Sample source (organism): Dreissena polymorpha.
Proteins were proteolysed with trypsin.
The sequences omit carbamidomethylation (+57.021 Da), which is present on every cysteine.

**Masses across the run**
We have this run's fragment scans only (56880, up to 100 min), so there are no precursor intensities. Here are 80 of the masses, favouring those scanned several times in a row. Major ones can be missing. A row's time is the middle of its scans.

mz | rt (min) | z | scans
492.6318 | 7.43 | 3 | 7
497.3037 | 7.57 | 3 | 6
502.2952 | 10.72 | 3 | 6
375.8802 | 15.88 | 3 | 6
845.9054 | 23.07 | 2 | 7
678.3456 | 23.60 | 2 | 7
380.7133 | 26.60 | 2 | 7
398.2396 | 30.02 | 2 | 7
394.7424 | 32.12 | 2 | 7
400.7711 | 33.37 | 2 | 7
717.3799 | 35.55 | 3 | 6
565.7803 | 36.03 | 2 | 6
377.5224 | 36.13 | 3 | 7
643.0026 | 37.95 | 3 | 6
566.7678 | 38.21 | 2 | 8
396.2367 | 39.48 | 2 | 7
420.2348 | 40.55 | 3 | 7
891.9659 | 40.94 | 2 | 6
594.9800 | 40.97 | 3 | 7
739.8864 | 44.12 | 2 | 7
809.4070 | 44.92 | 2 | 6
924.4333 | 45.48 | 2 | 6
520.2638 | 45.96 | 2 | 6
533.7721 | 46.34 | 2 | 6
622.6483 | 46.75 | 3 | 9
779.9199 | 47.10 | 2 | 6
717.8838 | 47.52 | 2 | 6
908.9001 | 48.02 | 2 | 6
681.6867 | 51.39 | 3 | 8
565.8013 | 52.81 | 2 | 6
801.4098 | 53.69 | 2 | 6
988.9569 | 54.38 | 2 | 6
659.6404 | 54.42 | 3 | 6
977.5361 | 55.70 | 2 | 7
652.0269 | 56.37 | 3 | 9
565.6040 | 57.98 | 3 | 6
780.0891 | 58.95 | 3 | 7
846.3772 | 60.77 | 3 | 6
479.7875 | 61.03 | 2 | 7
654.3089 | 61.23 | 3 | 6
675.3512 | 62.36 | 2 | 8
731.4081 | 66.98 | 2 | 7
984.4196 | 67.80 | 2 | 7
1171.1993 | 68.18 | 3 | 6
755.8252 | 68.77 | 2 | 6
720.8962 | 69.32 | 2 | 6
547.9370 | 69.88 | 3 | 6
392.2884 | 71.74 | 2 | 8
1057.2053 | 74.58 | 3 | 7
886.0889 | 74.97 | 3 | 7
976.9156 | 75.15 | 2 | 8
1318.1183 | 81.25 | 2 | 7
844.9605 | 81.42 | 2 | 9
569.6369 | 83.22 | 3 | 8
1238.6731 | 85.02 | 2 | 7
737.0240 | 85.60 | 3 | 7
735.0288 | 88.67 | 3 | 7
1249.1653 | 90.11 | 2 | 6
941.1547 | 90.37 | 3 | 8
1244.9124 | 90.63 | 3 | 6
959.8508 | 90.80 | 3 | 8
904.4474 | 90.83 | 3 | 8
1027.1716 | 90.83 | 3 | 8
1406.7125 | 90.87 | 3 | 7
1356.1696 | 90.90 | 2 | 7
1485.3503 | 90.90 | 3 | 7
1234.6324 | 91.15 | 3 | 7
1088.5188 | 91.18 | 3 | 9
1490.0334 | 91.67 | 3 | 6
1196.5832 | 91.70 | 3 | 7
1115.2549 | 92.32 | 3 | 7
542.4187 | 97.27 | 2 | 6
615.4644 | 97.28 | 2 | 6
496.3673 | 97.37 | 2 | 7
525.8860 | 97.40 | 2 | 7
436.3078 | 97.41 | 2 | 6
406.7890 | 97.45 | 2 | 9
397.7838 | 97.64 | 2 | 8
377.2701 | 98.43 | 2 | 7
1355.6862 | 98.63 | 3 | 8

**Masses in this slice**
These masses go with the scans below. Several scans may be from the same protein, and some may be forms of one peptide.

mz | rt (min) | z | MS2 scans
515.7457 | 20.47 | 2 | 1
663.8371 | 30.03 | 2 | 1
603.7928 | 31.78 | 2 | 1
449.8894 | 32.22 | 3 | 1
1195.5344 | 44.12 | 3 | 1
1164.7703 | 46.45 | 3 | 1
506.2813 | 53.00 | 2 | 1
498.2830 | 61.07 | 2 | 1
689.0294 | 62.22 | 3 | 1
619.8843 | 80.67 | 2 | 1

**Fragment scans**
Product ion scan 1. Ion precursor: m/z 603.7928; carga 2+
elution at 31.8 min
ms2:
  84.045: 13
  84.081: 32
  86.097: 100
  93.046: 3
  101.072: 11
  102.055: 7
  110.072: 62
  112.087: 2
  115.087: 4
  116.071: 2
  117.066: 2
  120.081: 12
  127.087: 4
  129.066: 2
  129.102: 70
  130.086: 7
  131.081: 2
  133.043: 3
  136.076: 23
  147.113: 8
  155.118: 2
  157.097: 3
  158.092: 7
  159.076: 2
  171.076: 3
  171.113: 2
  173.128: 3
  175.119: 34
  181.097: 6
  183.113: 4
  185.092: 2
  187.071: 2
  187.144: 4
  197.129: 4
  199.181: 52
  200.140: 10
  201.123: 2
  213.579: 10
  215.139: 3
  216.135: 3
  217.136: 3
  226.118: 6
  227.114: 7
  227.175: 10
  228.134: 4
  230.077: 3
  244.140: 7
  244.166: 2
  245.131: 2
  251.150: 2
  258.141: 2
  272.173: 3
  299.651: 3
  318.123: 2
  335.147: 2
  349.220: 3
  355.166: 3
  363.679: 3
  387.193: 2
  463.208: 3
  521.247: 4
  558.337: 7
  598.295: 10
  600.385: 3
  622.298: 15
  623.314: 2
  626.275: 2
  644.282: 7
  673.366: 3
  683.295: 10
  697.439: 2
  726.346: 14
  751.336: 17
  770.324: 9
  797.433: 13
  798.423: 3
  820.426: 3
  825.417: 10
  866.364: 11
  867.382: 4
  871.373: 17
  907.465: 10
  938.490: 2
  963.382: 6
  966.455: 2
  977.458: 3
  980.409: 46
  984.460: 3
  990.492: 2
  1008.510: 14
Candidate peptides:
1) LINDETNTMR, 0.95
From: PH domain-containing protein (DPMN_015267, A0A9D4S5E9)
Peak assignments: 84.05 = imm E-H2O | 86.10 = imm L/I | 102.06 = imm E | 112.09 = imm R-NH3 | 158.09 = y1-NH3 | 175.12 = y1 | 199.18 = a2 | 227.18 = b2 | 521.25 = y4 | 622.30 = y5 | 751.34 = y6 | 866.36 = y7 | 963.38 = y8-NH3 | 980.41 = y8

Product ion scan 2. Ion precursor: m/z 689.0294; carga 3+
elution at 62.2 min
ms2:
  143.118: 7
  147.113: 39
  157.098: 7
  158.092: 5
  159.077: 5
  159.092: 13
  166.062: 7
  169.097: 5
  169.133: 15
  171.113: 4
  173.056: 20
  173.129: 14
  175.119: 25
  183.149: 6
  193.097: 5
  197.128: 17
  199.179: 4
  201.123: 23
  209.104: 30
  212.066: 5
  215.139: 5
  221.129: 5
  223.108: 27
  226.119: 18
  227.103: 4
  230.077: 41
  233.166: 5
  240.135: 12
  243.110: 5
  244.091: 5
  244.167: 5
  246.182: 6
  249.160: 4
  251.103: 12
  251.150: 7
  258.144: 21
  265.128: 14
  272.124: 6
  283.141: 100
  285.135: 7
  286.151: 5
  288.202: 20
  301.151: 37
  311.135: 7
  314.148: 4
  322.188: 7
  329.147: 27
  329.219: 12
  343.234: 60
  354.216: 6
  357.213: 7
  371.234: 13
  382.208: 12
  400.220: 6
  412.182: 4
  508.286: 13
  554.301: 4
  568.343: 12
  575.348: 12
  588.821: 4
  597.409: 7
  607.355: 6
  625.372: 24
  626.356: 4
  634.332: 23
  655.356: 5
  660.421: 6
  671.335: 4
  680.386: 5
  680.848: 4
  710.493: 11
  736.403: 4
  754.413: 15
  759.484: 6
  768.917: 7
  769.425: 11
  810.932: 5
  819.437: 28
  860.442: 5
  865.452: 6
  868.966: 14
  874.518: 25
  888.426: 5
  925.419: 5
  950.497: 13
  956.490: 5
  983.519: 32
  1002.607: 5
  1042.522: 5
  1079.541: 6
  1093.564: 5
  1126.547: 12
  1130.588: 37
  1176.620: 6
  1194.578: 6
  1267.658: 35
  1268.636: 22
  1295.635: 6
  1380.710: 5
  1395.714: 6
Candidate peptides:
1) GDGVVTGVIHFTQEGPGAPVK, 0.99
From: Superoxide dismutase [Cu-Zn] (DPMN_042836, A0A9D4CZC2)
Peak assignments: 147.11 = y1 | 173.06 = b2 | 212.07 = b3-H2O | 226.12 = internal PGA | 230.08 = b3 | 240.14 = internal VTG-H2O | 246.18 = y2 | 258.14 = internal VTG | 272.12 = internal DGV | 283.14 = internal GPGA | 301.15 = a4 | 311.14 = b4-H2O | 329.15 = b4 | 343.23 = y3 | 357.21 = internal GVVT | 412.18 = internal QEGP | 568.34 = y6 | 625.37 = y7 | 634.33 = y12²⁺ | 736.40 = y8-H2O | 754.41 = y8 | 768.92 = y15²⁺ | 769.43 = y15²⁺ 13C | 810.93 = y16-NH3²⁺ | 819.44 = y16²⁺ | 865.45 = y9-NH3 | 868.97 = y17²⁺ | 983.52 = y10 | 1130.59 = y11 | 1267.66 = y12 | 1380.71 = y13

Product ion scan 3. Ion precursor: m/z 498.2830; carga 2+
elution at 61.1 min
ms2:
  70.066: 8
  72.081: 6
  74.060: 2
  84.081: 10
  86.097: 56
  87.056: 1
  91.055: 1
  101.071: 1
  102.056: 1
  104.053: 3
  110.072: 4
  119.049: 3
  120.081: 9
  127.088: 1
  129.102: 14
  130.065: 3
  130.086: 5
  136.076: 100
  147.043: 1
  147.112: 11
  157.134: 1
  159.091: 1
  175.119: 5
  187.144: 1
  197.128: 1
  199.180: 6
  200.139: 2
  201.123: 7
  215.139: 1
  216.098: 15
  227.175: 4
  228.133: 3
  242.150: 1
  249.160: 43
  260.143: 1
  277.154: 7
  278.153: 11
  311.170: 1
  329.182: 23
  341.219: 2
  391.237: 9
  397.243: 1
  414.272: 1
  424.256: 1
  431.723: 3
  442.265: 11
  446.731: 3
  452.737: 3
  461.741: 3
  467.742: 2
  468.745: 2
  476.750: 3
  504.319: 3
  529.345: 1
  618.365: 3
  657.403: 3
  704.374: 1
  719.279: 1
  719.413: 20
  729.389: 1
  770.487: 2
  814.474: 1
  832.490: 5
Candidate peptides:
1) YLTNILMK, 0.99
From: PH domain-containing protein (DPMN_015267, A0A9D4S5E9)
Peak assignments: 74.06 = imm T | 84.08 = imm K-NH3 | 86.10 = imm L/I | 87.06 = imm N | 104.05 = imm M | 129.10 = y1-H2O | 130.09 = y1-NH3 | 136.08 = imm Y | 147.11 = y1 | 187.14 = internal LT-CO | 197.13 = internal LT-H2O | 199.18 = internal IL-CO | 200.14 = internal NI-CO | 215.14 = internal LT | 216.10 = internal TN | 227.18 = internal IL | 228.13 = internal NI | 249.16 = a2 | 260.14 = y2-H2O | 277.15 = b2 | 278.15 = y2 | 311.17 = internal LTN-H2O | 329.18 = internal LTN | 341.22 = internal NIL | 391.24 = y3 | 442.27 = internal LTNI | 504.32 = y4 | 618.37 = y5 | 719.41 = y6 | 832.49 = y7

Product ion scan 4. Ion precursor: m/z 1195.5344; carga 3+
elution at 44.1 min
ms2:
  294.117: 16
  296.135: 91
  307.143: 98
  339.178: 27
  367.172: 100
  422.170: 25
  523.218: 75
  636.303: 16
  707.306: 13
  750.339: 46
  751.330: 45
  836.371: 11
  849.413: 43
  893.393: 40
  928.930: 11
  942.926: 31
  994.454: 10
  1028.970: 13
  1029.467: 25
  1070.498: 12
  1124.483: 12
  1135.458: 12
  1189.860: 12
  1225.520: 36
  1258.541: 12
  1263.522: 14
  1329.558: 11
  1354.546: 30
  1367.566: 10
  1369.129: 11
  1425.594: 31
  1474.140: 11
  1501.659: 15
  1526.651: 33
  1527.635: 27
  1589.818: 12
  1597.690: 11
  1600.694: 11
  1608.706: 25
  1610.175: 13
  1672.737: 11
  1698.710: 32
Candidate peptides:
1) THGAPQDEERHAGDLGNVTATAETCDVNITDCK via the M+2 peak, 0.99
From: Superoxide dismutase [Cu-Zn] (DPMN_042836, A0A9D4CZC2)
Peak assignments: 296.14 = b3 | 307.14 = y2 | 339.18 = a4 | 367.17 = b4 | 422.17 = y3 | 523.22 = y4 | 636.30 = y5 | 707.31 = b7 | 750.34 = y6 | 751.33 = b14²⁺ | 836.37 = b16²⁺ | 849.41 = y7 | 893.39 = b17²⁺ | 942.93 = b18²⁺ | 1028.97 = b20²⁺ | 1029.47 = b20²⁺ 13C | 1070.50 = b21-H2O²⁺ | 1124.48 = y9 | 1225.52 = y10 | 1258.54 = b11 | 1354.55 = y11 | 1367.57 = b26²⁺ | 1425.59 = y12 | 1474.14 = b28²⁺ | 1501.66 = b14 | 1526.65 = y13 | 1597.69 = y14 | 1608.71 = y29²⁺ | 1672.74 = y31²⁺ | 1698.71 = y15

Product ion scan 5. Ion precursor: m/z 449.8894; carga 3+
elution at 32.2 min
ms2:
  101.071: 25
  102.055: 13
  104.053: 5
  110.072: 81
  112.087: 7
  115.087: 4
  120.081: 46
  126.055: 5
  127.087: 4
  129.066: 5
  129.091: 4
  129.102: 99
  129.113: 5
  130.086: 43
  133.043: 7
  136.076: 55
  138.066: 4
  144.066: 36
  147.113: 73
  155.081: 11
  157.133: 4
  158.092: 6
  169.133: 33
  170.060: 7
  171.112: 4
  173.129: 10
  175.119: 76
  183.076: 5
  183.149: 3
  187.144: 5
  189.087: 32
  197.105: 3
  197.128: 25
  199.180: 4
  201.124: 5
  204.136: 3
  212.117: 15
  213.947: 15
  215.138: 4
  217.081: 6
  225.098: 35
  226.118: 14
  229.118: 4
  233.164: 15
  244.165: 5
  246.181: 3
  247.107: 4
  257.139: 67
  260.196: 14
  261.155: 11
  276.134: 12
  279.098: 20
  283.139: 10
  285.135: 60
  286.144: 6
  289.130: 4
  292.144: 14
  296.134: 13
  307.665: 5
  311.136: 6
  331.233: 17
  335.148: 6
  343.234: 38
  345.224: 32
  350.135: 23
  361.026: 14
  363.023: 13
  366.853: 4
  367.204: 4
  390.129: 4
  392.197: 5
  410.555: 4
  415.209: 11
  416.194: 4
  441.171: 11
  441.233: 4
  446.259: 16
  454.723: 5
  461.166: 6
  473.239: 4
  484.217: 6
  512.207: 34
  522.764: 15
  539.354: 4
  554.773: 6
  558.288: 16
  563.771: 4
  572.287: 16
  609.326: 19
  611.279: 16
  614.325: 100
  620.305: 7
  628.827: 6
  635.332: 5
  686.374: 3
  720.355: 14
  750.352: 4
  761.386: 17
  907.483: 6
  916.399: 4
Candidate peptides:
1) DTSHAVQYDAIK, 0.99
From: PH domain-containing protein (DPMN_015267, A0A9D4S5E9)
Peak assignments: 101.07 = imm Q | 110.07 = imm H | 129.10 = y1-H2O | 130.09 = y1-NH3 | 136.08 = imm Y | 147.11 = y1 | 189.09 = a2 | 217.08 = b2 | 260.20 = y2 | 296.13 = internal SHA | 331.23 = y3 | 350.14 = internal YDA | 441.17 = b4 | 446.26 = y4 | 484.22 = a5 | 512.21 = b5 | 609.33 = y5 | 611.28 = b6 | 720.36 = y6-NH3 | 907.48 = y8

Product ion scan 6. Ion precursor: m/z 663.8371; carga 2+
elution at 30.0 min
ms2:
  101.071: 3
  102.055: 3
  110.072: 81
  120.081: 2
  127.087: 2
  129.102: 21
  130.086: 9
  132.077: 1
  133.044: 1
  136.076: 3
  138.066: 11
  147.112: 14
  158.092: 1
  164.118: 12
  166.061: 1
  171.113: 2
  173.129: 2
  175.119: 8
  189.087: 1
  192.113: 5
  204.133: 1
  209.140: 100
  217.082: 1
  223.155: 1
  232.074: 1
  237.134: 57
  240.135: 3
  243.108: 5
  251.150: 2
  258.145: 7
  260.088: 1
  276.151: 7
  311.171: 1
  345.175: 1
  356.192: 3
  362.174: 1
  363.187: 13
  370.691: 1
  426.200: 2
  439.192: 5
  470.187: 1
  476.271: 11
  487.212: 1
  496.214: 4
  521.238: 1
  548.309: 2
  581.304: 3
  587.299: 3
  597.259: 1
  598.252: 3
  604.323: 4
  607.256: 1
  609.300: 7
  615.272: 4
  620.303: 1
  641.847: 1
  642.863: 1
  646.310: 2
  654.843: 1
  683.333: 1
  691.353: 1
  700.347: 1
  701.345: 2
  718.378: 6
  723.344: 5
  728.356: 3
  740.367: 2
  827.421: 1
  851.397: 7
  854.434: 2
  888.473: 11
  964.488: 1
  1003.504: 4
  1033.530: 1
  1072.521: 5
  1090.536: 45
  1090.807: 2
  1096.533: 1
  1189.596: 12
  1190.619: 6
Candidate peptides:
1) HVSDGLNQLSEK, 0.99
From: PH domain-containing protein (DPMN_015267, A0A9D4S5E9)
Peak assignments: 101.07 = imm Q | 102.06 = imm E | 110.07 = imm H | 129.10 = y1-H2O | 130.09 = y1-NH3 | 147.11 = y1 | 171.11 = internal GL | 189.09 = internal SE-CO | 209.14 = a2 | 217.08 = internal SE | 237.13 = b2 | 243.11 = internal NQ | 258.15 = y2-H2O | 260.09 = internal SDG | 276.15 = y2 | 345.18 = y3-H2O | 356.19 = internal LNQ | 362.17 = b7²⁺ | 363.19 = y3 | 426.20 = b8²⁺ | 439.19 = b4 | 476.27 = y4 | 496.21 = b5 | 581.30 = a6 | 587.30 = y5-NH3 | 604.32 = y5 | 609.30 = b6 | 701.35 = y6-NH3 | 718.38 = y6 | 723.34 = b7 | 851.40 = b8 | 888.47 = y8 | 964.49 = b9 | 1003.50 = y9 | 1072.52 = y10-H2O | 1090.54 = y10 | 1189.60 = y11

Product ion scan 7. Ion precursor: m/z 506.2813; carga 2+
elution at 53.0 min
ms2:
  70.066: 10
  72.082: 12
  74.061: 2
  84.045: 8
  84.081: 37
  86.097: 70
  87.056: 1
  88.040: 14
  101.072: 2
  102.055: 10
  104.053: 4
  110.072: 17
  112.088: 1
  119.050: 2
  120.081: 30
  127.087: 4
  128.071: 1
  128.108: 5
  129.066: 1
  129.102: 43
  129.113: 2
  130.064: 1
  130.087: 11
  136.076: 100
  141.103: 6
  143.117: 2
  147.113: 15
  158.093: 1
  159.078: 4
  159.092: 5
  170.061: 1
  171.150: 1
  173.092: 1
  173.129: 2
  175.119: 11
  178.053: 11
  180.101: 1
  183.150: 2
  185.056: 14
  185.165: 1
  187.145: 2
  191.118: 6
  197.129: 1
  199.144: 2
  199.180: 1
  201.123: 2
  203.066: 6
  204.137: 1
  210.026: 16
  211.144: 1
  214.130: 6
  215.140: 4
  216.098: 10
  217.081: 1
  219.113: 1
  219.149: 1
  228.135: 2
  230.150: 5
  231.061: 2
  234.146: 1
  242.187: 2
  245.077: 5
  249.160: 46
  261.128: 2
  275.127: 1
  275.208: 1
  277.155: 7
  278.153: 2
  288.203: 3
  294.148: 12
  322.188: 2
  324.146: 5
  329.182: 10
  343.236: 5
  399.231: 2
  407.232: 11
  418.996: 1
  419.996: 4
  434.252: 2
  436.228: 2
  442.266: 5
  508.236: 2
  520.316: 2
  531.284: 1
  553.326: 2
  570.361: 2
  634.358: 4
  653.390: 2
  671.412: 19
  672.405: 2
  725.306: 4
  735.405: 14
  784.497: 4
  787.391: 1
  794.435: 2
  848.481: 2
Against scan 3, this peptide measures about 16.00 Da heavier. The peaks in common include that scan's b2 and y1. Shifted by that mass: that scan's y2 to 294.15, y3 to 407.23, y4 to 520.32, y5 to 634.36, y6 to 735.41.
Candidate peptides:
1) YLTNILM[+15.9949]K, 0.99
From: PH domain-containing protein (DPMN_015267, A0A9D4S5E9)
Peak assignments: 74.06 = imm T | 84.08 = imm K-NH3 | 86.10 = imm L/I | 87.06 = imm N | 104.05 = imm M | 129.10 = y1-H2O | 130.09 = y1-NH3 | 136.08 = imm Y | 147.11 = y1 | 187.15 = internal LT-CO | 197.13 = internal LT-H2O | 215.14 = internal LT | 216.10 = internal TN | 228.14 = internal NI | 230.15 = y2-CH4SO | 249.16 = a2 | 261.13 = internal LM[+15.9949] | 277.16 = b2 | 294.15 = y2 | 329.18 = internal LTN | 343.24 = y3-CH4SO | 407.23 = y3 | 442.27 = internal LTNI | 520.32 = y4 | 570.36 = y5-CH4SO | 634.36 = y5 | 671.41 = y6-CH4SO | 735.41 = y6 | 784.50 = y7-CH4SO

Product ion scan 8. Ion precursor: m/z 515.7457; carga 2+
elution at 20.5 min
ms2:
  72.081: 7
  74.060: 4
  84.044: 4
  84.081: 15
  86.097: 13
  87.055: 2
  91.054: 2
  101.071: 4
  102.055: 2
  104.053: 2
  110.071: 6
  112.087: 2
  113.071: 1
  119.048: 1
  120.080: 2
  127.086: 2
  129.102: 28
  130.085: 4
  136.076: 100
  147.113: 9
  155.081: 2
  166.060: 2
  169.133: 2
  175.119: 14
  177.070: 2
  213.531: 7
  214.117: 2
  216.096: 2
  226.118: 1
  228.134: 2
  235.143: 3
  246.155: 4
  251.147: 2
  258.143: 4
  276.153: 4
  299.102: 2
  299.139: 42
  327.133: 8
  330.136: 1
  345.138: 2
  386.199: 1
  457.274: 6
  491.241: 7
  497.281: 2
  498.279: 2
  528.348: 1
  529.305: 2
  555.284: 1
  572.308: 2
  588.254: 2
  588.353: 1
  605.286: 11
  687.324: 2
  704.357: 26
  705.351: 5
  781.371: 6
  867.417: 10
Candidate peptides:
1) YYVNSQEK, 0.99
From: PH domain-containing protein (DPMN_015267, A0A9D4S5E9)
Peak assignments: 72.08 = imm V | 84.04 = imm E-H2O | 84.08 = imm K-NH3 | 87.06 = imm N | 101.07 = imm Q | 102.06 = imm E | 129.10 = y1-H2O | 130.09 = y1-NH3 | 136.08 = imm Y | 147.11 = y1 | 214.12 = internal VN | 216.10 = internal SQ | 258.14 = y2-H2O | 276.15 = y2 | 299.14 = a2 | 327.13 = b2 | 345.14 = internal SQE | 386.20 = y3-H2O | 491.24 = y4 | 588.25 = y5-NH3 | 605.29 = y5 | 687.32 = y6-NH3 | 704.36 = y6 | 867.42 = y7

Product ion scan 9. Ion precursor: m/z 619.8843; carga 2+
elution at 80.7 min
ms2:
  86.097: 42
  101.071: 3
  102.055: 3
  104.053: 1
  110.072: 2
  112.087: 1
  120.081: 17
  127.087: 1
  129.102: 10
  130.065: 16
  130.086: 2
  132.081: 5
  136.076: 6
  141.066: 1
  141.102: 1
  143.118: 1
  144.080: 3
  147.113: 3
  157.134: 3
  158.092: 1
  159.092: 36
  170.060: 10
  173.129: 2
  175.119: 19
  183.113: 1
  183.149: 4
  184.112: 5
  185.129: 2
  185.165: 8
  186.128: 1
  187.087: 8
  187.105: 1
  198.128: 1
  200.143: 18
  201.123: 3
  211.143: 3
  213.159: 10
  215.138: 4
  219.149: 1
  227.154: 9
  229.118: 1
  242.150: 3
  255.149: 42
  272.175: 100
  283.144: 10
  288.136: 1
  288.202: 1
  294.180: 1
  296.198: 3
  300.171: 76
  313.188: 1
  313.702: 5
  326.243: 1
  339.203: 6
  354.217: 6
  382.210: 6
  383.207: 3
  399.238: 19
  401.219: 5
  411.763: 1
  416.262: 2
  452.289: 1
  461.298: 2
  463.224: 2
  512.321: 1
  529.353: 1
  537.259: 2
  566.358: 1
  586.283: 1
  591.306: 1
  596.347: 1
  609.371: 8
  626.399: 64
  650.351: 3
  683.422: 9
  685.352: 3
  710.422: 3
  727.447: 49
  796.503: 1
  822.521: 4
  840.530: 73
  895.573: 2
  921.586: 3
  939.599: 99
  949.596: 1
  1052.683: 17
Candidate peptides:
1) WLVLTPIQLR, 0.99
From: PH domain-containing protein (DPMN_015267, A0A9D4S5E9)
Peak assignments: 86.10 = imm L/I | 101.07 = imm Q | 112.09 = imm R-NH3 | 158.09 = y1-NH3 | 159.09 = imm W | 175.12 = y1 | 183.15 = internal PI-CO | 185.17 = internal LV-CO | 211.14 = internal PI | 213.16 = internal LV | 215.14 = internal LT | 242.15 = internal IQ | 272.18 = a2 | 288.20 = y2 | 300.17 = b2 | 313.70 = y5²⁺ | 326.24 = internal LVL | 339.20 = internal PIQ | 399.24 = b3 | 411.76 = y7-H2O²⁺ | 416.26 = y3 | 452.29 = internal PIQL | 461.30 = y8-H2O²⁺ | 512.32 = b4 | 609.37 = y5-NH3 | 626.40 = y5 | 710.42 = b6 | 727.45 = y6 | 822.52 = y7-H2O | 840.53 = y7 | 921.59 = y8-H2O | 939.60 = y8 | 1052.68 = y9

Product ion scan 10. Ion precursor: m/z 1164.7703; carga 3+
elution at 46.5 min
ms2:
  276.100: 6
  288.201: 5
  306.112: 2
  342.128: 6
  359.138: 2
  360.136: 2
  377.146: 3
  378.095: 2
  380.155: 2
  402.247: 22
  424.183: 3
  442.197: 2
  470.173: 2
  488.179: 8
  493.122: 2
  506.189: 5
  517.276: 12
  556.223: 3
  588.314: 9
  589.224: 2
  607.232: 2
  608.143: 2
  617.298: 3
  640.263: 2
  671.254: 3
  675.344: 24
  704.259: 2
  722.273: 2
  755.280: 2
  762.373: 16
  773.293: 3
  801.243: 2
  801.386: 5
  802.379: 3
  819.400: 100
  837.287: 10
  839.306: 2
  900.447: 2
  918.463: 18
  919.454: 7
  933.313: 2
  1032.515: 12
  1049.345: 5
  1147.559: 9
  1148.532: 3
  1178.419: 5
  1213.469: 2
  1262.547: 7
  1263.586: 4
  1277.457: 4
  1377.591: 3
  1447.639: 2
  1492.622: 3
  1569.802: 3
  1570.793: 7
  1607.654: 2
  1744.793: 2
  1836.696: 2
Candidate peptides:
1) AGM[+15.9949]TETDDPDEVDDVYDDNDDDDVGSSADNLR via the M+1 peak, 0.85
From: Uncharacterized protein (DPMN_170192, A0A9D4DXX4)
Peak assignments: 276.10 = b3 | 288.20 = y2 | 306.11 = internal GM[+15.9949]T | 342.13 = internal PDE | 359.14 = b4-H2O | 377.15 = b4 | 402.25 = y3 | 442.20 = b5-CH4SO | 488.18 = b5-H2O | 506.19 = b5 | 517.28 = y4 | 556.22 = internal PDEVD | 588.31 = y5 | 589.22 = b6-H2O | 607.23 = b6 | 671.25 = internal PDEVDD | 675.34 = y6 | 704.26 = b7-H2O | 722.27 = b7 | 762.37 = y7 | 773.29 = b8-CH4SO | 801.39 = y8-H2O | 802.38 = y8-NH3 | 819.40 = y8 | 837.29 = b8 | 900.45 = y9-H2O | 918.46 = y9 | 1148.53 = y11 | 1178.42 = b11 | 1213.47 = y22-NH3²⁺ | 1492.62 = y14 | 1607.65 = y15

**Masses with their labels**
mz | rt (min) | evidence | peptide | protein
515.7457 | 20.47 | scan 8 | YYVNSQEK | PH domain-containing protein (A0A9D4S5E9)
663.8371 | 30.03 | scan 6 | HVSDGLNQLSEK | PH domain-containing protein (A0A9D4S5E9)
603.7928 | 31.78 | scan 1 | LINDETNTMR | PH domain-containing protein (A0A9D4S5E9)
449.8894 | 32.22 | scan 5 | DTSHAVQYDAIK | PH domain-containing protein (A0A9D4S5E9)
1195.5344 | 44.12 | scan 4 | THGAPQDEERHAGDLGNVTATAETCDVNITDCK via the M+2 peak | Superoxide dismutase [Cu-Zn] (A0A9D4CZC2)
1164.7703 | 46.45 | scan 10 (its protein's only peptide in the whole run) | AGM[+15.9949]TETDDPDEVDDVYDDNDDDDVGSSADNLR via the M+1 peak | Uncharacterized protein (A0A9D4DXX4) (rests on one peptide)
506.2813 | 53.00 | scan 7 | YLTNILM[+15.9949]K | PH domain-containing protein (A0A9D4S5E9)
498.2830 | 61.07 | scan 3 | YLTNILMK | PH domain-containing protein (A0A9D4S5E9)
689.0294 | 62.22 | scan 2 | GDGVVTGVIHFTQEGPGAPVK | Superoxide dismutase [Cu-Zn] (A0A9D4CZC2)
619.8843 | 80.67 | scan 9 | WLVLTPIQLR | PH domain-containing protein (A0A9D4S5E9)

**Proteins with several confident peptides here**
- Scans 1, 3, 5, 6, 7, 8 and 9: 6 peptides of PH domain-containing protein (DPMN_015267, A0A9D4S5E9). These scans cover residues 100-121, 226-245 and 262-279 of its 398 residues.
- Scans 2 and 4: 2 peptides of Superoxide dismutase [Cu-Zn] (DPMN_042836, A0A9D4CZC2). These scans cover residues 11-31 and 71-103 of its 153 residues.